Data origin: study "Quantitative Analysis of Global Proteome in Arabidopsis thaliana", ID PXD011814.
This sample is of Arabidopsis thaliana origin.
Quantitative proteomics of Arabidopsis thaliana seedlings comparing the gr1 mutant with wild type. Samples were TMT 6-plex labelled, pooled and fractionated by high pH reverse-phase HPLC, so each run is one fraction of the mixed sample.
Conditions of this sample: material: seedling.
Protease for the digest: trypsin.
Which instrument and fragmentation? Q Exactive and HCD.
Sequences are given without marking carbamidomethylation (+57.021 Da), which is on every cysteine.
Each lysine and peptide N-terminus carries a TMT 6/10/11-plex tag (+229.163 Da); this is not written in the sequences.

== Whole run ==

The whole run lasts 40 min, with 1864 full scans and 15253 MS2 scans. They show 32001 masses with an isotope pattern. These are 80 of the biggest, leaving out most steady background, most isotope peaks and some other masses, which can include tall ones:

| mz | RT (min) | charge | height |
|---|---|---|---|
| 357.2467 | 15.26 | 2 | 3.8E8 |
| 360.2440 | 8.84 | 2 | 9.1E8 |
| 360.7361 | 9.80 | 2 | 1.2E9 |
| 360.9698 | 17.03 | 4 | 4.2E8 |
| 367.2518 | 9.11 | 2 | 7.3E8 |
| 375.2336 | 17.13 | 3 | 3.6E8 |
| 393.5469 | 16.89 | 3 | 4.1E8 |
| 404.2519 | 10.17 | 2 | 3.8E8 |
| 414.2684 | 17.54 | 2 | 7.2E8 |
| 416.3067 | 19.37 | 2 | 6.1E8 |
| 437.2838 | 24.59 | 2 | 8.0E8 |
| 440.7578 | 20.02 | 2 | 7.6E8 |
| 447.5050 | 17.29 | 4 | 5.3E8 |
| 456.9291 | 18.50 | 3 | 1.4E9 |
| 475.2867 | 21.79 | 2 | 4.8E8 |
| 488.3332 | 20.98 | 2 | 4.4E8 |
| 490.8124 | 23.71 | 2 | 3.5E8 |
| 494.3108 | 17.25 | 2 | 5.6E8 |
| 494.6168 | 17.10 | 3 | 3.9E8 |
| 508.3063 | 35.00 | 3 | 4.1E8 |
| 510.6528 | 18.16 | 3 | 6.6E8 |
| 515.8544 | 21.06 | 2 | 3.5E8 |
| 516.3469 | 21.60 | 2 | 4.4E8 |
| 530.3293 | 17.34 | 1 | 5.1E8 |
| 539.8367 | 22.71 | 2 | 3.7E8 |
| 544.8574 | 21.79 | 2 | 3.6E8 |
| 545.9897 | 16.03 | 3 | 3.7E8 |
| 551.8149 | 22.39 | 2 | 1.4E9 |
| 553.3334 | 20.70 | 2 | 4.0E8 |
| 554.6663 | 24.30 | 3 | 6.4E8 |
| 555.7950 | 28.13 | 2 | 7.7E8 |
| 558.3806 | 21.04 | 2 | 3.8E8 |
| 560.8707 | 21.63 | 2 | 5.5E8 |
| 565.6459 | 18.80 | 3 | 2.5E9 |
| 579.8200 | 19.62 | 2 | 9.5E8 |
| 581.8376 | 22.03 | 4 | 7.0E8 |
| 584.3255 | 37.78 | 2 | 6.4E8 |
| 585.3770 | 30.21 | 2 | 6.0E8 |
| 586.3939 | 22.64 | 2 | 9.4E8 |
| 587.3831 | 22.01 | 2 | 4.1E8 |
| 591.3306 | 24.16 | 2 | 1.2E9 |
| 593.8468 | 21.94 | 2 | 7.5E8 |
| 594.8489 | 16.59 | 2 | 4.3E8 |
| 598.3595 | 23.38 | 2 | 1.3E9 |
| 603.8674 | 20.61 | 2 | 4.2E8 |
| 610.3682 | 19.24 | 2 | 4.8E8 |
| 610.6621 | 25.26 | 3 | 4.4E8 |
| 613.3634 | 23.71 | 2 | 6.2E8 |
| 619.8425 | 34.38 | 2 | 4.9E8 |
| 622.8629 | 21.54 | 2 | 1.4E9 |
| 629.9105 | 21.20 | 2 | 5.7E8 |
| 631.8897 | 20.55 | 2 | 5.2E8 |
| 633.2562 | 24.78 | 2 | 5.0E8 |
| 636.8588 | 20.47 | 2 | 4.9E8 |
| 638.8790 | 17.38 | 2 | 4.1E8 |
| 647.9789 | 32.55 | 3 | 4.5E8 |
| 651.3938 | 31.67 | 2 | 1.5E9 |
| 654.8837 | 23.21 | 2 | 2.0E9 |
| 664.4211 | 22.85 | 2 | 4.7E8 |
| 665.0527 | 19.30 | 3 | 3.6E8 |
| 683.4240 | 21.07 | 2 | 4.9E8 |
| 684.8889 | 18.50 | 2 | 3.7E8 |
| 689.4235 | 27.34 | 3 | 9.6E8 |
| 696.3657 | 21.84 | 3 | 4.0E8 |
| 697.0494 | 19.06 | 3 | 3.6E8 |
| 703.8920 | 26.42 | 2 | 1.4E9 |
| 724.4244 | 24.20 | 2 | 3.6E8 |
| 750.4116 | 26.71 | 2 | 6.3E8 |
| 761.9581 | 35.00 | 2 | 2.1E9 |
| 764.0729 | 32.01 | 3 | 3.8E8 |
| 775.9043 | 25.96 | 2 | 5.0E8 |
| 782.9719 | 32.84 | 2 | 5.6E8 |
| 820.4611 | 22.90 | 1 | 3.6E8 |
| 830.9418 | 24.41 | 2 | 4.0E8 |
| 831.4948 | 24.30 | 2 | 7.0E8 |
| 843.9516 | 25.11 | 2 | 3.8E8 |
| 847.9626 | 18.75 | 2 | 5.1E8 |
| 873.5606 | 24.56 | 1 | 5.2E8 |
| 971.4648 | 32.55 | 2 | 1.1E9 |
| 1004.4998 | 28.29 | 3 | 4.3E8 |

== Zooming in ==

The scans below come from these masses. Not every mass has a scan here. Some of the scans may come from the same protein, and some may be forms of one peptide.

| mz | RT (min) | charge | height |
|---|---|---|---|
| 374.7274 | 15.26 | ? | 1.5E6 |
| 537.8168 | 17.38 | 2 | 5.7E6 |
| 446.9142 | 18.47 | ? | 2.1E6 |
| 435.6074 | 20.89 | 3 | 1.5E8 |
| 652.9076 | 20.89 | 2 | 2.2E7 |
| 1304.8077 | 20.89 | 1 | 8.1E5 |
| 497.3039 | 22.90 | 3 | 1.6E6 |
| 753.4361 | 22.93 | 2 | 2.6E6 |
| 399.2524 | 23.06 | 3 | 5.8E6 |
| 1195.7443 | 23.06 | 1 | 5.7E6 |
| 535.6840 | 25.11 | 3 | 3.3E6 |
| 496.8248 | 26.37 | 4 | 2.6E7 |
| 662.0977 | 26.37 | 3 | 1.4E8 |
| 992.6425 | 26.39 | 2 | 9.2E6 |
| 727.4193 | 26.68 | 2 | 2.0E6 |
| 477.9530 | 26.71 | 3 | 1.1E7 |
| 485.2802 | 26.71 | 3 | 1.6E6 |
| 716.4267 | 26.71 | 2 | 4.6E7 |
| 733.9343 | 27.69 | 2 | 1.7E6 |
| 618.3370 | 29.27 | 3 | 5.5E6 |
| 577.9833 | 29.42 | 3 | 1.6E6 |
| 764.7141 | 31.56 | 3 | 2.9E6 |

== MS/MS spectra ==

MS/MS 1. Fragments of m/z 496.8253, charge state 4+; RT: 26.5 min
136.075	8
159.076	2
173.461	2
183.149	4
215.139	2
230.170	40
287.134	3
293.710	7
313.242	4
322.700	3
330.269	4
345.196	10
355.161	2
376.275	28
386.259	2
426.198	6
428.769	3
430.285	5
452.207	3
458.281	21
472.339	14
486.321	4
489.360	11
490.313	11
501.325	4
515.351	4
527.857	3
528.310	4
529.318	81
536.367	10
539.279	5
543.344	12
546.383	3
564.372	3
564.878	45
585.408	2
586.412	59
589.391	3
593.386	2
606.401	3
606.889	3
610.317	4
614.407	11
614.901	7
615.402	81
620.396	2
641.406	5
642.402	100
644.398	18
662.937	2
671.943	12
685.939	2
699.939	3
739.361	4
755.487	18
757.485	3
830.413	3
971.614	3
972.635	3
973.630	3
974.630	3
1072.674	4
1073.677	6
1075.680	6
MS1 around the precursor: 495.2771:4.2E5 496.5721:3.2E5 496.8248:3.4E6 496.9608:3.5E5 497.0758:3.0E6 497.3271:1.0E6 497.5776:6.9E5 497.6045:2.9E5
Possible peptides:
#1 DIALITGQKPIK - 99%
Protein: Large ribosomal subunit protein uL5c (RPL5, O04603)
Ion assignments:
136.075	8	unknown
159.076	2	internal TG
173.461	2	unknown
183.149	4	unknown
215.139	2	internal IT
230.170	40	tag ion
287.134	3	internal TGQ
293.710	7	y3^2
313.242	4	unknown
322.700	3	unknown
330.269	4	unknown
345.196	10	b1
355.161	2	unknown
376.275	28	y1
386.259	2	unknown
426.198	6	unknown
428.769	3	unknown
430.285	5	a2
452.207	3	unknown
458.281	21	b2
472.339	14	y4^2
486.321	4	internal QK
489.360	11	y2
490.313	11	unknown
501.325	4	a3
515.351	4	unknown
527.857	3	y5-NH3^2
528.310	4	unknown
529.318	81	b3
536.367	10	y5^2
539.279	5	unknown
543.344	12	internal GQK
546.383	3	unknown
564.372	3	unknown
564.878	45	y6^2
585.408	2	unknown
586.412	59	y3
589.391	3	unknown
593.386	2	unknown
606.401	3	y7-H2O^2
606.889	3	y7-NH3^2
610.317	4	unknown
614.407	11	a4
614.901	7	unknown
615.402	81	y7^2
620.396	2	unknown
641.406	5	unknown
642.402	100	b4
644.398	18	unknown
662.937	2	y8-H2O^2
671.943	12	y8^2
685.939	2	unknown
699.939	3	b9^2
739.361	4	unknown
755.487	18	b5
757.485	3	unknown
830.413	3	unknown
971.614	3	unknown
972.635	3	unknown
973.630	3	unknown
974.630	3	unknown
1072.674	4	unknown
1073.677	6	unknown
1075.680	6	unknown

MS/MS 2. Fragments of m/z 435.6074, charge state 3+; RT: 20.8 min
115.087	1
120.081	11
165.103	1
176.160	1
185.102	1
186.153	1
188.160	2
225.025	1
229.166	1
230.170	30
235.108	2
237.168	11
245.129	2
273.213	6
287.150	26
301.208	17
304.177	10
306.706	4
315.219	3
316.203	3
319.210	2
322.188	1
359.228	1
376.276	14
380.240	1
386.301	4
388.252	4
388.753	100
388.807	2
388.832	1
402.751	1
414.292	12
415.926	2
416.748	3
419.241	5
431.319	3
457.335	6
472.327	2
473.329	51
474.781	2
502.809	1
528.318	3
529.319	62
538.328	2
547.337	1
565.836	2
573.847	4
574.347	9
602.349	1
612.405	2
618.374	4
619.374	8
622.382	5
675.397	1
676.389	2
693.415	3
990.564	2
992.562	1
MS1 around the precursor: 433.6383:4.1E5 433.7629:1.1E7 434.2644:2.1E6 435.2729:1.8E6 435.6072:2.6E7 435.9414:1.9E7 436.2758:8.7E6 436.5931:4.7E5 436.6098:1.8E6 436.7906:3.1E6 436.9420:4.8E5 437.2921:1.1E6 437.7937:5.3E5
Possible peptides:
#1 ALDFRPK - 99%
Protein: Serine hydroxymethyltransferase 4 (SHM4, O23254)
Ion assignments:
115.087	1	unknown
120.081	11	imm. F
165.103	1	unknown
176.160	1	unknown
185.102	1	unknown
186.153	1	unknown
188.160	2	unknown
225.025	1	unknown
229.166	1	unknown
230.170	30	tag ion
235.108	2	unknown
237.168	11	y2^2
245.129	2	unknown
273.213	6	a1
287.150	26	unknown
301.208	17	b1
304.177	10	internal FR
306.706	4	y3-NH3^2
315.219	3	y3^2
316.203	3	unknown
319.210	2	unknown
322.188	1	unknown
359.228	1	unknown
376.276	14	y1
380.240	1	y4-NH3^2
386.301	4	a2
388.252	4	unknown
388.753	100	y4^2
388.807	2	unknown
388.832	1	unknown
402.751	1	unknown
414.292	12	b2
415.926	2	unknown
416.748	3	b5^2
419.241	5	unknown
431.319	3	unknown
457.335	6	unknown
472.327	2	unknown
473.329	51	y2
474.781	2	unknown
502.809	1	y6^2
528.318	3	unknown
529.319	62	b3
538.328	2	unknown
547.337	1	unknown
565.836	2	unknown
573.847	4	unknown
574.347	9	unknown
602.349	1	unknown
612.405	2	y3-NH3
618.374	4	unknown
619.374	8	unknown
622.382	5	unknown
675.397	1	unknown
676.389	2	b4
693.415	3	unknown
990.564	2	unknown
992.562	1	unknown

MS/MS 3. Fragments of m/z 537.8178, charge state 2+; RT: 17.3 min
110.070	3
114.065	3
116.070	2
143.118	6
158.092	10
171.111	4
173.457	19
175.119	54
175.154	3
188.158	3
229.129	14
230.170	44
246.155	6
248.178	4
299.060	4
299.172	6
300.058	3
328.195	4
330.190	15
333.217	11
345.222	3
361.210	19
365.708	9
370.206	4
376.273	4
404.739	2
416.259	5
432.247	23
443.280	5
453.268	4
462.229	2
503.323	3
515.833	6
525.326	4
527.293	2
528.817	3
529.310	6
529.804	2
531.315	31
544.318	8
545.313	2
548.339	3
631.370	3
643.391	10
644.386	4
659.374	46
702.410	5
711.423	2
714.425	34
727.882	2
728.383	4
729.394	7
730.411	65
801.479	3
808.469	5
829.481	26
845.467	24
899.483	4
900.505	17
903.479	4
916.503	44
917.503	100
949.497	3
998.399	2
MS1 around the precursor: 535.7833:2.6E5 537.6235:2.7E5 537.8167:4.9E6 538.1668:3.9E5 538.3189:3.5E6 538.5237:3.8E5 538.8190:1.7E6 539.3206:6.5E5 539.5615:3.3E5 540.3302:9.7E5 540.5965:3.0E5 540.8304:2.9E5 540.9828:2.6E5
Possible peptides:
#1 MAVQAVAR - 99%
Protein: NAD-dependent malic enzyme 2, mitochondrial (NAD-ME2, Q8L7K9)
Ion assignments:
110.070	3	unknown
114.065	3	unknown
116.070	2	unknown
143.118	6	internal AV-CO
158.092	10	y1-NH3
171.111	4	internal AV
173.457	19	unknown
175.119	54	y1
175.154	3	unknown
188.158	3	unknown
229.129	14	y2-NH3
230.170	44	tag ion
246.155	6	y2
248.178	4	unknown
299.060	4	unknown
299.172	6	internal AVQ
300.058	3	unknown
328.195	4	y3-NH3
330.190	15	unknown
333.217	11	a1
345.222	3	y3
361.210	19	b1
365.708	9	unknown
370.206	4	internal AVQA
376.273	4	unknown
404.739	2	unknown
416.259	5	y4
432.247	23	b2
443.280	5	unknown
453.268	4	unknown
462.229	2	unknown
503.323	3	a3
515.833	6	unknown
525.326	4	unknown
527.293	2	y5-NH3
528.817	3	parent-H2O^2
529.310	6	unknown
529.804	2	unknown
531.315	31	b3
544.318	8	y5
545.313	2	unknown
548.339	3	unknown
631.370	3	unknown
643.391	10	y6
644.386	4	unknown
659.374	46	b4
702.410	5	unknown
711.423	2	unknown
714.425	34	y7
727.882	2	unknown
728.383	4	unknown
729.394	7	unknown
730.411	65	b5
801.479	3	a6
808.469	5	unknown
829.481	26	b6
845.467	24	unknown
899.483	4	unknown
900.505	17	unknown
903.479	4	unknown
916.503	44	unknown
917.503	100	unknown
949.497	3	unknown
998.399	2	unknown

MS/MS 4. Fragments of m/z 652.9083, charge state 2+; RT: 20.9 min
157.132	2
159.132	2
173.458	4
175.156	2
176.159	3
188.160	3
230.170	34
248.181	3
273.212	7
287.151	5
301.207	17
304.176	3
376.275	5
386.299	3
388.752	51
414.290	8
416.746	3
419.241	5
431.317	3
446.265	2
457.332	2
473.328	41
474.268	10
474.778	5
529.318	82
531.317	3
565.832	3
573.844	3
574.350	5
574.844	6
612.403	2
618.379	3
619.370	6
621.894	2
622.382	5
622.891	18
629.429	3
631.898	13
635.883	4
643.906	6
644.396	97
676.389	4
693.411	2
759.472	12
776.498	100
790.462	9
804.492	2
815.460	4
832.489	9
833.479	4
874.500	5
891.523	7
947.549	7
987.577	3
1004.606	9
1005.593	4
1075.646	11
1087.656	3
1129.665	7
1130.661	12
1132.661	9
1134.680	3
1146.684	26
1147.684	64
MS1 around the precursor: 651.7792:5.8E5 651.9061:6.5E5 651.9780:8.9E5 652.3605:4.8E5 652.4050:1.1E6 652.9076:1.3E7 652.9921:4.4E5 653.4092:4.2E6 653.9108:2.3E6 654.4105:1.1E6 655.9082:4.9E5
Same neutral mass as scan 2, in a different charge state and at about the same time. Recurring here: scan 2's b1, b2, b3, b4, b5^2, y1, y2 and y4^2.
Possible peptides:
#1 ALDFRPK - 99%
Protein: Serine hydroxymethyltransferase 4 (SHM4, O23254)
Ion assignments:
157.132	2	unknown
159.132	2	unknown
173.458	4	unknown
175.156	2	unknown
176.159	3	unknown
188.160	3	unknown
230.170	34	tag ion
248.181	3	unknown
273.212	7	a1
287.151	5	unknown
301.207	17	b1
304.176	3	internal FR
376.275	5	y1
386.299	3	a2
388.752	51	y4^2
414.290	8	b2
416.746	3	b5^2
419.241	5	unknown
431.317	3	unknown
446.265	2	y5^2
457.332	2	unknown
473.328	41	y2
474.268	10	unknown
474.778	5	unknown
529.318	82	b3
531.317	3	unknown
565.832	3	unknown
573.844	3	unknown
574.350	5	unknown
574.844	6	unknown
612.403	2	y3-NH3
618.379	3	unknown
619.370	6	unknown
621.894	2	unknown
622.382	5	unknown
622.891	18	unknown
629.429	3	y3
631.898	13	unknown
635.883	4	unknown
643.906	6	parent-H2O^2
644.396	97	parent-NH3^2
676.389	4	b4
693.411	2	unknown
759.472	12	y4-NH3
776.498	100	y4
790.462	9	unknown
804.492	2	a5
815.460	4	b5-NH3
832.489	9	b5
833.479	4	unknown
874.500	5	y5-NH3
891.523	7	y5
947.549	7	unknown
987.577	3	y6-NH3
1004.606	9	y6
1005.593	4	unknown
1075.646	11	unknown
1087.656	3	unknown
1129.665	7	unknown
1130.661	12	unknown
1132.661	9	unknown
1134.680	3	unknown
1146.684	26	unknown
1147.684	64	unknown

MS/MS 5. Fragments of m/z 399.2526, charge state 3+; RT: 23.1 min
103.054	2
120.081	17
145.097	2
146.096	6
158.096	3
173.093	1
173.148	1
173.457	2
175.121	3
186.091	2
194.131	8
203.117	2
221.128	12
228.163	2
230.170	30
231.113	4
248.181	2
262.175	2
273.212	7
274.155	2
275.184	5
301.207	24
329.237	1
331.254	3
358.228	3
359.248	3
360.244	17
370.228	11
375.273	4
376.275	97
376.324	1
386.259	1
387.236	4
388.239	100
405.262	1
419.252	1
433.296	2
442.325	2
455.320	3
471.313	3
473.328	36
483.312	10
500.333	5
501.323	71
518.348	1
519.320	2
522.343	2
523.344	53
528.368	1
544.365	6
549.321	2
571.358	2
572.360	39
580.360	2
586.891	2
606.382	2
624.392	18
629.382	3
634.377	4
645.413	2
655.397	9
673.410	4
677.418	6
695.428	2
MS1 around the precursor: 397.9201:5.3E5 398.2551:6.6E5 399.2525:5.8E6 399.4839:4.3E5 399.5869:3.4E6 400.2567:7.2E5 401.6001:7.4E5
Possible peptides:
#1 ASIATFK - 90%
Protein: Large ribosomal subunit protein uL5c (RPL5, O04603)
Ion assignments:
103.054	2	unknown
120.081	17	imm. F
145.097	2	internal AT-CO
146.096	6	unknown
158.096	3	unknown
173.093	1	internal AT
173.148	1	unknown
173.457	2	unknown
175.121	3	unknown
186.091	2	unknown
194.131	8	unknown
203.117	2	unknown
221.128	12	unknown
228.163	2	unknown
230.170	30	tag ion
231.113	4	unknown
248.181	2	unknown
262.175	2	y2^2
273.212	7	a1
274.155	2	unknown
275.184	5	unknown
301.207	24	b1
329.237	1	unknown
331.254	3	unknown
358.228	3	unknown
359.248	3	y1-NH3
360.244	17	a2
370.228	11	b2-H2O
375.273	4	unknown
376.275	97	y1
376.324	1	unknown
386.259	1	unknown
387.236	4	unknown
388.239	100	b2
405.262	1	unknown
419.252	1	unknown
433.296	2	unknown
442.325	2	unknown
455.320	3	unknown
471.313	3	unknown
473.328	36	a3
483.312	10	b3-H2O
500.333	5	unknown
501.323	71	b3
518.348	1	unknown
519.320	2	unknown
522.343	2	unknown
523.344	53	y2
528.368	1	unknown
544.365	6	a4
549.321	2	unknown
571.358	2	unknown
572.360	39	b4
580.360	2	unknown
586.891	2	unknown
606.382	2	y3-H2O
624.392	18	y3
629.382	3	unknown
634.377	4	unknown
645.413	2	a5
655.397	9	b5-H2O
673.410	4	b5
677.418	6	y4-H2O
695.428	2	y4

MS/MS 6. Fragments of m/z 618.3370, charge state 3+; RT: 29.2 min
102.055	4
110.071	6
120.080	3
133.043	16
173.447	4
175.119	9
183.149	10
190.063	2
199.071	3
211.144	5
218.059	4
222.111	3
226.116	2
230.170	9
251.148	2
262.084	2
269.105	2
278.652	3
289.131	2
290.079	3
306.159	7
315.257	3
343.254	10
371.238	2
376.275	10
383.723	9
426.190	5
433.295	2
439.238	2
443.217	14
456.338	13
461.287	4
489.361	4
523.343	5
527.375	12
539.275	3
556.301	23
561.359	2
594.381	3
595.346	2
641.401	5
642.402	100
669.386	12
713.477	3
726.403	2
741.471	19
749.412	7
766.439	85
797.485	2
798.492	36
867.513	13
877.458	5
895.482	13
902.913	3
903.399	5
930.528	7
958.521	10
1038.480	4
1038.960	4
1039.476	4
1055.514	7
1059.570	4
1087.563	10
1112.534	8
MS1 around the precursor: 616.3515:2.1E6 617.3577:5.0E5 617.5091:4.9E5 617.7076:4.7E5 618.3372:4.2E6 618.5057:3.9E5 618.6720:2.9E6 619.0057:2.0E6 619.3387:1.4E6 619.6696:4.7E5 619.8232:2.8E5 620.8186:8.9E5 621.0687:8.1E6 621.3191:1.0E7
Possible peptides:
#1 LIADVGCEPILHMR - 99%
Protein: Quinolinate synthase, chloroplastic (QS, Q9FGS4)
Ion assignments:
102.055	4	imm. E
110.071	6	imm. H
120.080	3	unknown
133.043	16	imm. C(cam)
173.447	4	unknown
175.119	9	y1
183.149	10	internal PI-CO
190.063	2	internal GC-CO
199.071	3	unknown
211.144	5	internal PI
218.059	4	internal GC
222.111	3	y3^2
226.116	2	unknown
230.170	9	tag ion
251.148	2	unknown
262.084	2	internal CE-CO
269.105	2	internal HM
278.652	3	y4^2
289.131	2	y2-NH3
290.079	3	internal CE
306.159	7	y2
315.257	3	a1
343.254	10	b1
371.238	2	unknown
376.275	10	unknown
383.723	9	y6^2
426.190	5	y3-NH3
433.295	2	unknown
439.238	2	y7-H2O^2
443.217	14	y3
456.338	13	b2
461.287	4	internal PILH
489.361	4	unknown
523.343	5	unknown
527.375	12	b3
539.275	3	y4-NH3
556.301	23	y4
561.359	2	unknown
594.381	3	unknown
595.346	2	unknown
641.401	5	unknown
642.402	100	b4
669.386	12	y5
713.477	3	a5
726.403	2	unknown
741.471	19	b5
749.412	7	y6-NH3
766.439	85	y6
797.485	2	unknown
798.492	36	b6
867.513	13	unknown
877.458	5	unknown
895.482	13	y7
902.913	3	unknown
903.399	5	unknown
930.528	7	a7
958.521	10	b7
1038.480	4	y8-NH3
1038.960	4	unknown
1039.476	4	y8-NH3 iso1
1055.514	7	y8
1059.570	4	a8
1087.563	10	b8
1112.534	8	y9

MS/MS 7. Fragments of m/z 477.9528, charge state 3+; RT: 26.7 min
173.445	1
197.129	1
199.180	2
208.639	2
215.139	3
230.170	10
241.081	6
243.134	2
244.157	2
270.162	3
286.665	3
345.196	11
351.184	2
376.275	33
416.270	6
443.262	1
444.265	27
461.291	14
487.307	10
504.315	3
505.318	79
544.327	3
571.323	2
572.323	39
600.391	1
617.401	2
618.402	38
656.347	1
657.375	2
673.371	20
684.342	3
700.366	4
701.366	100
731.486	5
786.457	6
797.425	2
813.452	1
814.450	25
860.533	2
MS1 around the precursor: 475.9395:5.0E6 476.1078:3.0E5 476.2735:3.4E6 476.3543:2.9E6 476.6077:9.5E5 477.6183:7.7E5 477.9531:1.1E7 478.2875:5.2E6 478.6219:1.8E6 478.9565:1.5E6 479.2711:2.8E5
Possible peptides:
#1 DVQELIEK - 99%
Protein: V-type proton ATPase subunit d1 (VHA-d1, Q9LJI5) (or a close relative)
Ion assignments:
173.445	1	unknown
197.129	1	unknown
199.180	2	unknown
208.639	2	unknown
215.139	3	internal EL-CO
230.170	10	tag ion
241.081	6	unknown
243.134	2	internal EL
244.157	2	y2-H2O^2
270.162	3	unknown
286.665	3	unknown
345.196	11	b1
351.184	2	unknown
376.275	33	y1
416.270	6	a2
443.262	1	unknown
444.265	27	b2
461.291	14	unknown
487.307	10	y2-H2O
504.315	3	unknown
505.318	79	y2
544.327	3	y7^2
571.323	2	unknown
572.323	39	b3
600.391	1	y3-H2O
617.401	2	unknown
618.402	38	y3
656.347	1	unknown
657.375	2	unknown
673.371	20	a4
684.342	3	b4-NH3
700.366	4	unknown
701.366	100	b4
731.486	5	y4
786.457	6	a5
797.425	2	b5-NH3
813.452	1	unknown
814.450	25	b5
860.533	2	y5

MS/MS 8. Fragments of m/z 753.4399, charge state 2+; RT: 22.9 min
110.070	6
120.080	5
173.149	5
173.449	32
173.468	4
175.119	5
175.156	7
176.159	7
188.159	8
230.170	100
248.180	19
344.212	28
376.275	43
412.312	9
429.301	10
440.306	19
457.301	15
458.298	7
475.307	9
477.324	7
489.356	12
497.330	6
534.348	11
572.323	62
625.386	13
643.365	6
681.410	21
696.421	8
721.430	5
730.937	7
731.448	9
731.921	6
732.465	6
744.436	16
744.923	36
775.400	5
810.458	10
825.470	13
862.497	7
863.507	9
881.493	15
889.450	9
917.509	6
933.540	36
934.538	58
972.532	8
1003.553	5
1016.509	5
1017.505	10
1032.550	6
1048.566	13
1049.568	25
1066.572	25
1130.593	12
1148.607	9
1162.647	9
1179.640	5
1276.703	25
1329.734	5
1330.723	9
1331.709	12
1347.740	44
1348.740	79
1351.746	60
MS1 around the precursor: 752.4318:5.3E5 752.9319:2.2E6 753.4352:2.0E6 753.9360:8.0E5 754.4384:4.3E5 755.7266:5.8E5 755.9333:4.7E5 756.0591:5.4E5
Possible peptides:
#1 PIGQAEFGTK - 99%
Protein: Glutamyl-tRNA(Gln) amidotransferase subunit B, chloroplastic/mitochondrial (GATB, Q9FV81)
Ion assignments:
110.070	6	unknown
120.080	5	imm. F
173.149	5	unknown
173.449	32	unknown
173.468	4	unknown
175.119	5	unknown
175.156	7	unknown
176.159	7	unknown
188.159	8	unknown
230.170	100	tag ion
248.180	19	unknown
344.212	28	unknown
376.275	43	y1
412.312	9	a2
429.301	10	unknown
440.306	19	b2
457.301	15	unknown
458.298	7	unknown
475.307	9	unknown
477.324	7	y2
489.356	12	unknown
497.330	6	b3
534.348	11	y3
572.323	62	unknown
625.386	13	b4
643.365	6	unknown
681.410	21	y4
696.421	8	b5
721.430	5	unknown
730.937	7	unknown
731.448	9	unknown
731.921	6	unknown
732.465	6	unknown
744.436	16	parent-H2O^2
744.923	36	parent-NH3^2
775.400	5	unknown
810.458	10	y5
825.470	13	b6
862.497	7	unknown
863.507	9	unknown
881.493	15	y6
889.450	9	unknown
917.509	6	unknown
933.540	36	unknown
934.538	58	unknown
972.532	8	b7
1003.553	5	unknown
1016.509	5	unknown
1017.505	10	unknown
1032.550	6	unknown
1048.566	13	y8-H2O
1049.568	25	unknown
1066.572	25	y8
1130.593	12	b9
1148.607	9	unknown
1162.647	9	y9-NH3
1179.640	5	y9
1276.703	25	unknown
1329.734	5	unknown
1330.723	9	unknown
1331.709	12	unknown
1347.740	44	unknown
1348.740	79	unknown
1351.746	60	unknown

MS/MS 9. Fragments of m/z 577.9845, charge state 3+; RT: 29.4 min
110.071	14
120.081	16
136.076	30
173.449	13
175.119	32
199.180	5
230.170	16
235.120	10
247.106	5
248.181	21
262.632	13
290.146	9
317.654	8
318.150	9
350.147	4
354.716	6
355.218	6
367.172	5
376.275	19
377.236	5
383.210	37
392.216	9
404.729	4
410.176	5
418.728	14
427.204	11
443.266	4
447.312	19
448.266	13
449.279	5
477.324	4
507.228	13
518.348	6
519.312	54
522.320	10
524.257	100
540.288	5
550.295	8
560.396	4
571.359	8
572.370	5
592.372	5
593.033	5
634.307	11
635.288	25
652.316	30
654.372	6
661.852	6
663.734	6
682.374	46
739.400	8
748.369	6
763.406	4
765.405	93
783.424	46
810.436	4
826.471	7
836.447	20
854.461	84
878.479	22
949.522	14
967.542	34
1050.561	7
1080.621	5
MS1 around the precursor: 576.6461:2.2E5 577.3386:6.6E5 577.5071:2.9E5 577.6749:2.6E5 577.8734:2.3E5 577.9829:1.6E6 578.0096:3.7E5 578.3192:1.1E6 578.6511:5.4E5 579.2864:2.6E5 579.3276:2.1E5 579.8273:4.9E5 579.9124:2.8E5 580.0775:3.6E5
Possible peptides:
#1 FAAYTALLQPHDR - 99%
Protein: Serine hydroxymethyltransferase 4 (SHM4, O23254) (or a close relative)
Ion assignments:
110.071	14	imm. H
120.081	16	imm. F
136.076	30	imm. Y
173.449	13	unknown
175.119	32	y1
199.180	5	unknown
230.170	16	tag ion
235.120	10	internal PH
247.106	5	unknown
248.181	21	unknown
262.632	13	y4^2
290.146	9	y2
317.654	8	y5-H2O^2
318.150	9	y5-NH3^2
350.147	4	internal PHD
354.716	6	unknown
355.218	6	unknown
367.172	5	unknown
376.275	19	unknown
377.236	5	b1
383.210	37	unknown
392.216	9	unknown
404.729	4	unknown
410.176	5	y3-NH3
418.728	14	unknown
427.204	11	y3
443.266	4	unknown
447.312	19	unknown
448.266	13	unknown
449.279	5	unknown
477.324	4	unknown
507.228	13	y4-NH3
518.348	6	unknown
519.312	54	b3
522.320	10	unknown
524.257	100	y4
540.288	5	unknown
550.295	8	unknown
560.396	4	unknown
571.359	8	unknown
572.370	5	unknown
592.372	5	unknown
593.033	5	unknown
634.307	11	y5-H2O
635.288	25	y5-NH3
652.316	30	y5
654.372	6	unknown
661.852	6	unknown
663.734	6	unknown
682.374	46	b4
739.400	8	unknown
748.369	6	y6-NH3
763.406	4	unknown
765.405	93	y6
783.424	46	b5
810.436	4	unknown
826.471	7	a6
836.447	20	b6-H2O
854.461	84	b6
878.479	22	y7
949.522	14	y8
967.542	34	b7
1050.561	7	y9
1080.621	5	b8

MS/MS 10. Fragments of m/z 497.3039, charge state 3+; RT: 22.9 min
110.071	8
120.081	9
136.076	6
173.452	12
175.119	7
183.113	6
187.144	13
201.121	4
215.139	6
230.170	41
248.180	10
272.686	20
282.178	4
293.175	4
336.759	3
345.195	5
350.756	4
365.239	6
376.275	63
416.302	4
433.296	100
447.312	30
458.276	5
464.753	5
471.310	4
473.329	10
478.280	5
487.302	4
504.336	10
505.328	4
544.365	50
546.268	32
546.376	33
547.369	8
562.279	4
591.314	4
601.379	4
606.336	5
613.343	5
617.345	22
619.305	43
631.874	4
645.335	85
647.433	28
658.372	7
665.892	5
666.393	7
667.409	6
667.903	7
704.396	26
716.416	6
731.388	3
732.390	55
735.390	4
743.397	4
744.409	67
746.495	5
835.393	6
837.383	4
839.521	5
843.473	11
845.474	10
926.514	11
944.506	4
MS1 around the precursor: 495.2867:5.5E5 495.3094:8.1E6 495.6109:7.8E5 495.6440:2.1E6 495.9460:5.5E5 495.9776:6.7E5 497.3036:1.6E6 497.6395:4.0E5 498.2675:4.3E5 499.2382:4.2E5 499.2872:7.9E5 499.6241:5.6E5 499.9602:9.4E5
Possible peptides:
#1 DGSGVVVTIGK - 99%
Protein: Carboxyl-terminal-processing peptidase 1, chloroplastic (CTPA1, F4KHG6)
Ion assignments:
110.071	8	unknown
120.081	9	unknown
136.076	6	unknown
173.452	12	unknown
175.119	7	unknown
183.113	6	internal VT-H2O
187.144	13	internal TI-CO
201.121	4	internal VT
215.139	6	internal TI
230.170	41	tag ion
248.180	10	unknown
272.686	20	unknown
282.178	4	unknown
293.175	4	unknown
336.759	3	unknown
345.195	5	b1
350.756	4	unknown
365.239	6	y5-NH3^2
376.275	63	y1
416.302	4	unknown
433.296	100	y2
447.312	30	unknown
458.276	5	unknown
464.753	5	unknown
471.310	4	unknown
473.329	10	unknown
478.280	5	unknown
487.302	4	unknown
504.336	10	unknown
505.328	4	unknown
544.365	50	unknown
546.268	32	b4
546.376	33	y3
547.369	8	unknown
562.279	4	unknown
591.314	4	unknown
601.379	4	unknown
606.336	5	unknown
613.343	5	unknown
617.345	22	a5
619.305	43	unknown
631.874	4	unknown
645.335	85	b5
647.433	28	y4
658.372	7	unknown
665.892	5	unknown
666.393	7	unknown
667.409	6	unknown
667.903	7	unknown
704.396	26	unknown
716.416	6	unknown
731.388	3	unknown
732.390	55	unknown
735.390	4	unknown
743.397	4	unknown
744.409	67	b6
746.495	5	y5
835.393	6	unknown
837.383	4	unknown
839.521	5	unknown
843.473	11	b7
845.474	10	unknown
926.514	11	b8-H2O
944.506	4	b8

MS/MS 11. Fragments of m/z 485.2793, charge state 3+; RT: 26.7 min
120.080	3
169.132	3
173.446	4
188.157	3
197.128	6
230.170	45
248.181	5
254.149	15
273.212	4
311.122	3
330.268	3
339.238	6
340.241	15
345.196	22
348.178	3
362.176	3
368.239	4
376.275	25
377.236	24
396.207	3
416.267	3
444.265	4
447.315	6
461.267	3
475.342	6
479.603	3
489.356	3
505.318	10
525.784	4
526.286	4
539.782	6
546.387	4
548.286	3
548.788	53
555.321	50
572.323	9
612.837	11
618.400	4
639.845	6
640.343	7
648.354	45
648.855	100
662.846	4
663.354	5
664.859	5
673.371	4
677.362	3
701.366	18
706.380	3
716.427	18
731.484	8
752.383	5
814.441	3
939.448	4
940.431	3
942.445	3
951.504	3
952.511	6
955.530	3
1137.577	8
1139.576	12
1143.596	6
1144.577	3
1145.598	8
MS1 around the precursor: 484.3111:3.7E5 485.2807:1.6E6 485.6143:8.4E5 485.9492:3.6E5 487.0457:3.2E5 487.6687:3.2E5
Compared with scan 7, the neutral mass is about 21.98 Da heavier. Shared peaks include that scan's b1, b2, b3, y1, y2, y3 and y4. Moved by the same mass, divided by the ion's charge: that scan's y7^2 to 555.321.
Possible peptides:
#1 DVQELIEK plus a sodium ion in place of a proton (+21.982 Da), site not determined - 90%
Protein: V-type proton ATPase subunit d1 (VHA-d1, Q9LJI5) (or a close relative)
Ion assignments:
120.080	3	unknown
169.132	3	unknown
173.446	4	unknown
188.157	3	unknown
197.128	6	unknown
230.170	45	tag ion
248.181	5	unknown
254.149	15	unknown
273.212	4	unknown
311.122	3	unknown
330.268	3	unknown
339.238	6	unknown
340.241	15	unknown
345.196	22	b1
348.178	3	unknown
362.176	3	unknown
368.239	4	unknown
376.275	25	y1
377.236	24	unknown
396.207	3	unknown
416.267	3	a2
444.265	4	b2
447.315	6	unknown
461.267	3	unknown
475.342	6	unknown
479.603	3	parent-NH3^3
489.356	3	unknown
505.318	10	y2
525.784	4	unknown
526.286	4	unknown
539.782	6	unknown
546.387	4	unknown
548.286	3	unknown
548.788	53	unknown
555.321	50	y7^2
572.323	9	b3
612.837	11	unknown
618.400	4	y3
639.845	6	unknown
640.343	7	unknown
648.354	45	unknown
648.855	100	unknown
662.846	4	unknown
663.354	5	unknown
664.859	5	unknown
673.371	4	unknown
677.362	3	unknown
701.366	18	unknown
706.380	3	unknown
716.427	18	unknown
731.484	8	y4
752.383	5	unknown
814.441	3	unknown
939.448	4	unknown
940.431	3	unknown
942.445	3	unknown
951.504	3	unknown
952.511	6	unknown
955.530	3	unknown
1137.577	8	unknown
1139.576	12	unknown
1143.596	6	unknown
1144.577	3	unknown
1145.598	8	unknown

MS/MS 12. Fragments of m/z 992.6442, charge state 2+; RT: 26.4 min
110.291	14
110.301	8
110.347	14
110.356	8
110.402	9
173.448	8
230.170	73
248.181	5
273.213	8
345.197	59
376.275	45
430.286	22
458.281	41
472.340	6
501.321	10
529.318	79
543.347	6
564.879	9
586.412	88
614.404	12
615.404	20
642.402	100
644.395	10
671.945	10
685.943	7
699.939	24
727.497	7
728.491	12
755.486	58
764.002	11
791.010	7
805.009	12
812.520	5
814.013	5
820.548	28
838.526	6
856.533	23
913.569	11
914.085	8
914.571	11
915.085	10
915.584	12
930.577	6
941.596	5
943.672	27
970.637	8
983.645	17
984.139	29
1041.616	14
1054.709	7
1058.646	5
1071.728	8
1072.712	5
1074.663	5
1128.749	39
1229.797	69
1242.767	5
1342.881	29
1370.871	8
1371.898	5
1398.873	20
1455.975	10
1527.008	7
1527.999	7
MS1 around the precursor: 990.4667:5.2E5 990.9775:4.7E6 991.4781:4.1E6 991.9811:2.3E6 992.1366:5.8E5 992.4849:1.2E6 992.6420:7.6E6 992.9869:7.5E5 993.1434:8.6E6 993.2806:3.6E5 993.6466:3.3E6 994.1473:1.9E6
Same neutral mass as scan 1, in a different charge state and at about the same time. The peaks in common include scan 1's b4, b5, b9^2, y1, y3, y6^2, y7^2 and y8^2.
Possible peptides:
#1 DIALITGQKPIK - 99%
Protein: Large ribosomal subunit protein uL5c (RPL5, O04603)
Ion assignments:
110.291	14	unknown
110.301	8	unknown
110.347	14	unknown
110.356	8	unknown
110.402	9	unknown
173.448	8	unknown
230.170	73	tag ion
248.181	5	unknown
273.213	8	unknown
345.197	59	b1
376.275	45	y1
430.286	22	a2
458.281	41	b2
472.340	6	unknown
501.321	10	a3
529.318	79	b3
543.347	6	internal GQK
564.879	9	y6^2
586.412	88	y3
614.404	12	a4
615.404	20	y7^2
642.402	100	b4
644.395	10	internal TGQK
671.945	10	y8^2
685.943	7	unknown
699.939	24	b9^2
727.497	7	a5
728.491	12	y9^2
755.486	58	b5
764.002	11	y10^2
791.010	7	unknown
805.009	12	b11^2
812.520	5	unknown
814.013	5	unknown
820.548	28	y11^2
838.526	6	b6-H2O
856.533	23	b6
913.569	11	unknown
914.085	8	unknown
914.571	11	unknown
915.085	10	unknown
915.584	12	unknown
930.577	6	unknown
941.596	5	unknown
943.672	27	y4
970.637	8	unknown
983.645	17	parent-H2O^2
984.139	29	parent-H2O^2 iso1
1041.616	14	b8
1054.709	7	y5-NH3
1058.646	5	unknown
1071.728	8	y5
1072.712	5	unknown
1074.663	5	unknown
1128.749	39	y6
1229.797	69	y7
1242.767	5	unknown
1342.881	29	y8
1370.871	8	a9
1371.898	5	unknown
1398.873	20	b9
1455.975	10	y9
1527.008	7	y10
1527.999	7	y10 iso1

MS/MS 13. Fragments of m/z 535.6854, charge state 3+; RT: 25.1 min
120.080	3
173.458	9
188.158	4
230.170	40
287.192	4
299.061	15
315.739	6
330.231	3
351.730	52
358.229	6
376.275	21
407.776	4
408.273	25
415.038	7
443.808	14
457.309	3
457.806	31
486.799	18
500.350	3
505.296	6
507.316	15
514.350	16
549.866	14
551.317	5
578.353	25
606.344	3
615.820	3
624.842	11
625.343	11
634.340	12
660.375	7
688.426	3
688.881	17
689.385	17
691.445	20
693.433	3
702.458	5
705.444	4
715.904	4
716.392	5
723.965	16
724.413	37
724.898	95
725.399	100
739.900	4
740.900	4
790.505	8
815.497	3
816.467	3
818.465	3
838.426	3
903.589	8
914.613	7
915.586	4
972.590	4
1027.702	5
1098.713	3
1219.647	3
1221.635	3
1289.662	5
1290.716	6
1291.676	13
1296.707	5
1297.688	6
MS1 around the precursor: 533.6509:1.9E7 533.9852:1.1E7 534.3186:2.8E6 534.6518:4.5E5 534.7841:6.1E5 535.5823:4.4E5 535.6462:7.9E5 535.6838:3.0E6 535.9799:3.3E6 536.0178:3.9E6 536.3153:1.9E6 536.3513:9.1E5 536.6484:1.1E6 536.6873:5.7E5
Possible peptides:
#1 KDLVIAMK - 99%
Protein: Carboxyl-terminal-processing peptidase 1, chloroplastic (CTPA1, F4KHG6)
Ion assignments:
120.080	3	unknown
173.458	9	unknown
188.158	4	unknown
230.170	40	tag ion
287.192	4	unknown
299.061	15	unknown
315.739	6	unknown
330.231	3	unknown
351.730	52	b2^2
358.229	6	unknown
376.275	21	y1
407.776	4	unknown
408.273	25	b3^2
415.038	7	unknown
443.808	14	unknown
457.309	3	unknown
457.806	31	b4^2
486.799	18	unknown
500.350	3	unknown
505.296	6	unknown
507.316	15	y2
514.350	16	b5^2
549.866	14	b6^2
551.317	5	unknown
578.353	25	y3
606.344	3	unknown
615.820	3	unknown
624.842	11	unknown
625.343	11	unknown
634.340	12	unknown
660.375	7	unknown
688.426	3	unknown
688.881	17	unknown
689.385	17	unknown
691.445	20	unknown
693.433	3	unknown
702.458	5	b2
705.444	4	unknown
715.904	4	unknown
716.392	5	unknown
723.965	16	unknown
724.413	37	unknown
724.898	95	unknown
725.399	100	unknown
739.900	4	unknown
740.900	4	unknown
790.505	8	y5
815.497	3	unknown
816.467	3	unknown
818.465	3	unknown
838.426	3	unknown
903.589	8	y6
914.613	7	b4
915.586	4	unknown
972.590	4	unknown
1027.702	5	unknown
1098.713	3	unknown
1219.647	3	unknown
1221.635	3	unknown
1289.662	5	unknown
1290.716	6	unknown
1291.676	13	unknown
1296.707	5	unknown
1297.688	6	unknown

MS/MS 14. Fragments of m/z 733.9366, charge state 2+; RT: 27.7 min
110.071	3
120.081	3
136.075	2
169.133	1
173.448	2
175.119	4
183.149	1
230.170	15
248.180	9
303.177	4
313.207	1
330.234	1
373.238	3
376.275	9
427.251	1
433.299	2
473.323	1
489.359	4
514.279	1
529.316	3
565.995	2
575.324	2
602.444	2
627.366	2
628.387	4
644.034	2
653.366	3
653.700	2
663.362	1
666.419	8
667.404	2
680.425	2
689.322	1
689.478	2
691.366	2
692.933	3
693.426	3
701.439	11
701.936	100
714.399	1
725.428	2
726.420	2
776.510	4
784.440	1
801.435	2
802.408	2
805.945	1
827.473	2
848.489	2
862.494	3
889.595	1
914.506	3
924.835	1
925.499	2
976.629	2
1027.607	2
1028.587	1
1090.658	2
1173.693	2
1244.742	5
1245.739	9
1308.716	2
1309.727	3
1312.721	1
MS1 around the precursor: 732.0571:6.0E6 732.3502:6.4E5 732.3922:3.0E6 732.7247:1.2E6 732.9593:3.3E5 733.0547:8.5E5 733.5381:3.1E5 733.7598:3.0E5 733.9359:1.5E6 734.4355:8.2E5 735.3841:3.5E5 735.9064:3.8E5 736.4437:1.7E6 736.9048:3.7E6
Possible peptides:
#1 M(ox)NSLSSLLK - 90%
Protein: Quinolinate synthase, chloroplastic (QS, Q9FGS4)
Ion assignments:
110.071	3	unknown
120.081	3	unknown
136.075	2	unknown
169.133	1	unknown
173.448	2	unknown
175.119	4	unknown
183.149	1	unknown
230.170	15	tag ion
248.180	9	unknown
303.177	4	unknown
313.207	1	unknown
330.234	1	unknown
373.238	3	unknown
376.275	9	y1
427.251	1	b2-CH4SO
433.299	2	unknown
473.323	1	unknown
489.359	4	y2
514.279	1	b3-CH4SO
529.316	3	unknown
565.995	2	unknown
575.324	2	unknown
602.444	2	y3
627.366	2	b4-CH4SO
628.387	4	unknown
644.034	2	unknown
653.366	3	unknown
653.700	2	unknown
663.362	1	unknown
666.419	8	unknown
667.404	2	unknown
680.425	2	unknown
689.322	1	unknown
689.478	2	y4
691.366	2	b4
692.933	3	unknown
693.426	3	unknown
701.439	11	unknown
701.936	100	parent-CH4SO^2
714.399	1	b5-CH4SO
725.428	2	parent-NH3^2
726.420	2	unknown
776.510	4	y5
784.440	1	unknown
801.435	2	b6-CH4SO
802.408	2	unknown
805.945	1	unknown
827.473	2	unknown
848.489	2	unknown
862.494	3	unknown
889.595	1	y6
914.506	3	unknown
924.835	1	unknown
925.499	2	unknown
976.629	2	y7
1027.607	2	unknown
1028.587	1	unknown
1090.658	2	y8
1173.693	2	unknown
1244.742	5	unknown
1245.739	9	unknown
1308.716	2	unknown
1309.727	3	unknown
1312.721	1	unknown

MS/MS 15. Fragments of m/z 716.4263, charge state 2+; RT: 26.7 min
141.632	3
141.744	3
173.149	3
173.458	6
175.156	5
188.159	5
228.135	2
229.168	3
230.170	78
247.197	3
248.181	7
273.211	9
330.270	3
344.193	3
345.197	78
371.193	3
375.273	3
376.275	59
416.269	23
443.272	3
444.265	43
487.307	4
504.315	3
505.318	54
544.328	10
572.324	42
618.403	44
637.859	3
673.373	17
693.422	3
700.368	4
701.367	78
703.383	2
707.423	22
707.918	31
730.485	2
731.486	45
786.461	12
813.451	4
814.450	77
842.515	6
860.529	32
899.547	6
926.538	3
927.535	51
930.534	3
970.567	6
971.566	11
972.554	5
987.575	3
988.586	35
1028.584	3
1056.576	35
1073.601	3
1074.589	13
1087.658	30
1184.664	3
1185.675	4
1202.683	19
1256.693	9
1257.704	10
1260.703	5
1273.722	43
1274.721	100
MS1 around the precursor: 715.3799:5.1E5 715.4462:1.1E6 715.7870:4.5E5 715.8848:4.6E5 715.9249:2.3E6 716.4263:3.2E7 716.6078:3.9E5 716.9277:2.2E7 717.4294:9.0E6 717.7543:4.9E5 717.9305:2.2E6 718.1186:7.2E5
The same neutral mass as scan 7, at another charge and at about the same time. Recurring here: scan 7's b4, b5, y1, y2, y3, y4, y5 and y7^2.
Possible peptides:
#1 DVQELIEK - 99%
Protein: V-type proton ATPase subunit d1 (VHA-d1, Q9LJI5) (or a close relative)
Ion assignments:
141.632	3	unknown
141.744	3	unknown
173.149	3	unknown
173.458	6	unknown
175.156	5	unknown
188.159	5	unknown
228.135	2	internal VQ
229.168	3	unknown
230.170	78	tag ion
247.197	3	unknown
248.181	7	unknown
273.211	9	unknown
330.270	3	unknown
344.193	3	unknown
345.197	78	b1
371.193	3	internal QEL
375.273	3	unknown
376.275	59	y1
416.269	23	a2
443.272	3	unknown
444.265	43	b2
487.307	4	y2-H2O
504.315	3	unknown
505.318	54	y2
544.328	10	y7^2
572.324	42	b3
618.403	44	y3
637.859	3	unknown
673.373	17	a4
693.422	3	unknown
700.368	4	unknown
701.367	78	b4
703.383	2	unknown
707.423	22	parent-H2O^2
707.918	31	parent-NH3^2
730.485	2	unknown
731.486	45	y4
786.461	12	a5
813.451	4	unknown
814.450	77	b5
842.515	6	y5-H2O
860.529	32	y5
899.547	6	unknown
926.538	3	unknown
927.535	51	b6
930.534	3	unknown
970.567	6	unknown
971.566	11	y6-NH3
972.554	5	unknown
987.575	3	unknown
988.586	35	y6
1028.584	3	a7
1056.576	35	b7
1073.601	3	unknown
1074.589	13	unknown
1087.658	30	y7
1184.664	3	unknown
1185.675	4	unknown
1202.683	19	unknown
1256.693	9	unknown
1257.704	10	unknown
1260.703	5	unknown
1273.722	43	unknown
1274.721	100	unknown

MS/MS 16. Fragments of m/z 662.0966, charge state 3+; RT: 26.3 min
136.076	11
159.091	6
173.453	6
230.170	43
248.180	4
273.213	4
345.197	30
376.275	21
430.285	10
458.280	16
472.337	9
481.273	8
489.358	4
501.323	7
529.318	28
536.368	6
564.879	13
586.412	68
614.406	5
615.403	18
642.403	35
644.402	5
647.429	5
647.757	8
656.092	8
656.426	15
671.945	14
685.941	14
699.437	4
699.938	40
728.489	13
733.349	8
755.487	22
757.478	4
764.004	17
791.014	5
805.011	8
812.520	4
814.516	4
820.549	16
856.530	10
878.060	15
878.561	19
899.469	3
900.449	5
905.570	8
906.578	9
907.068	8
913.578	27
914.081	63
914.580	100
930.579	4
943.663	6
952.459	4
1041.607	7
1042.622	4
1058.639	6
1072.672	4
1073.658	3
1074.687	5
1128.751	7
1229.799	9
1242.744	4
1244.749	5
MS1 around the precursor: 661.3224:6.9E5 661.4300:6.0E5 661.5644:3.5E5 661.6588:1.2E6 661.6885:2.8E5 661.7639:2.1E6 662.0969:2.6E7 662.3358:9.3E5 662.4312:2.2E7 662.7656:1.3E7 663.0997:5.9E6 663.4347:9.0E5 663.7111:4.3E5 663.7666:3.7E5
Same neutral mass as scan 1, at another charge and at about the same time. The peaks in common include that scan's y1, y2, y3, y4^2, y5^2, y6^2, y7^2 and y8^2.
Possible peptides:
#1 DIALITGQKPIK - 99%
Protein: Large ribosomal subunit protein uL5c (RPL5, O04603)
Ion assignments:
136.076	11	unknown
159.091	6	unknown
173.453	6	unknown
230.170	43	tag ion
248.180	4	unknown
273.213	4	unknown
345.197	30	b1
376.275	21	y1
430.285	10	a2
458.280	16	b2
472.337	9	y4^2
481.273	8	unknown
489.358	4	y2
501.323	7	a3
529.318	28	b3
536.368	6	y5^2
564.879	13	y6^2
586.412	68	y3
614.406	5	a4
615.403	18	y7^2
642.403	35	b4
644.402	5	unknown
647.429	5	unknown
647.757	8	unknown
656.092	8	parent-H2O^3
656.426	15	parent-NH3^3
671.945	14	y8^2
685.941	14	unknown
699.437	4	unknown
699.938	40	b9^2
728.489	13	y9^2
733.349	8	unknown
755.487	22	b5
757.478	4	unknown
764.004	17	y10^2
791.014	5	unknown
805.011	8	b11^2
812.520	4	unknown
814.516	4	unknown
820.549	16	y11^2
856.530	10	b6
878.060	15	unknown
878.561	19	unknown
899.469	3	unknown
900.449	5	unknown
905.570	8	unknown
906.578	9	unknown
907.068	8	unknown
913.578	27	unknown
914.081	63	unknown
914.580	100	unknown
930.579	4	unknown
943.663	6	y4
952.459	4	unknown
1041.607	7	b8
1042.622	4	unknown
1058.639	6	unknown
1072.672	4	unknown
1073.658	3	unknown
1074.687	5	unknown
1128.751	7	y6
1229.799	9	y7
1242.744	4	unknown
1244.749	5	unknown

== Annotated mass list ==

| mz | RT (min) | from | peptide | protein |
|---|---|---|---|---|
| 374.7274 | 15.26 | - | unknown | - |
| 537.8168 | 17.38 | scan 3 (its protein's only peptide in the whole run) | MAVQAVAR | NAD-ME2 (rests on one peptide) |
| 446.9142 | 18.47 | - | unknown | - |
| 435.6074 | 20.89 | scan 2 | ALDFRPK | SHM4 |
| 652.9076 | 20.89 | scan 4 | ALDFRPK | SHM4 |
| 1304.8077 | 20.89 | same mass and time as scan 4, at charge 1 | ALDFRPK | SHM4 |
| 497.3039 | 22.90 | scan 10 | DGSGVVVTIGK | CTPA1 |
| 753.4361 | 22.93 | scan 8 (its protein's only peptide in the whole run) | PIGQAEFGTK | GATB (rests on one peptide) |
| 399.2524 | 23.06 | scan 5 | ASIATFK | RPL5 |
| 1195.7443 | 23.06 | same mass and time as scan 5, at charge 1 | ASIATFK | RPL5 |
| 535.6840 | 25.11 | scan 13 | KDLVIAMK | CTPA1 |
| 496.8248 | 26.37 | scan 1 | DIALITGQKPIK | RPL5 |
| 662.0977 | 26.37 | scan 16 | DIALITGQKPIK | RPL5 |
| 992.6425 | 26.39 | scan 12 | DIALITGQKPIK | RPL5 |
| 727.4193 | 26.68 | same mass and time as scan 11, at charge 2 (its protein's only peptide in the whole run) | DVQELIEK with a sodium ion in place of a proton (+21.982 Da); the site is not settled | VHA-d1 (or a close relative) (rests on one peptide) |
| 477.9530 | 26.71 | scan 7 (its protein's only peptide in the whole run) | DVQELIEK | VHA-d1 (or a close relative) (rests on one peptide) |
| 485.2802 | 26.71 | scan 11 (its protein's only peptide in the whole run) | DVQELIEK and a sodium ion in place of a proton (+21.982 Da), position not fixed by the fragments | VHA-d1 (or a close relative) (rests on one peptide) |
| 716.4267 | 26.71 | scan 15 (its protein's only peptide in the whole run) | DVQELIEK | VHA-d1 (or a close relative) (rests on one peptide) |
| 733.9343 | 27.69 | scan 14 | M(ox)NSLSSLLK | QS |
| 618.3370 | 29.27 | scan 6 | LIADVGCEPILHMR | QS |
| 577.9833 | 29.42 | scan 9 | FAAYTALLQPHDR | SHM4 (or a close relative) |
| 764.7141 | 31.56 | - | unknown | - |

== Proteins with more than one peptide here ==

- Scans 1, 5, 12 and 16: 2 peptides of Large ribosomal subunit protein uL5c (RPL5, O04603). These scans cover residues 111-122 and 127-133 of its 262 residues.
- Scans 2, 4 and 9: 2 peptides of Serine hydroxymethyltransferase 4 (SHM4, O23254). These scans cover residues 111-123 and 177-183 of its 471 residues. 1 of the peptides could also come from a close relative.
- Scans 6 and 14: 2 peptides of Quinolinate synthase, chloroplastic (QS, Q9FGS4). These scans cover residues 645-653 and 682-695 of its 718 residues.
- Scans 10 and 13: 2 peptides of Carboxyl-terminal-processing peptidase 1, chloroplastic (CTPA1, F4KHG6). These scans cover residues 321-328 and 439-449 of its 489 residues.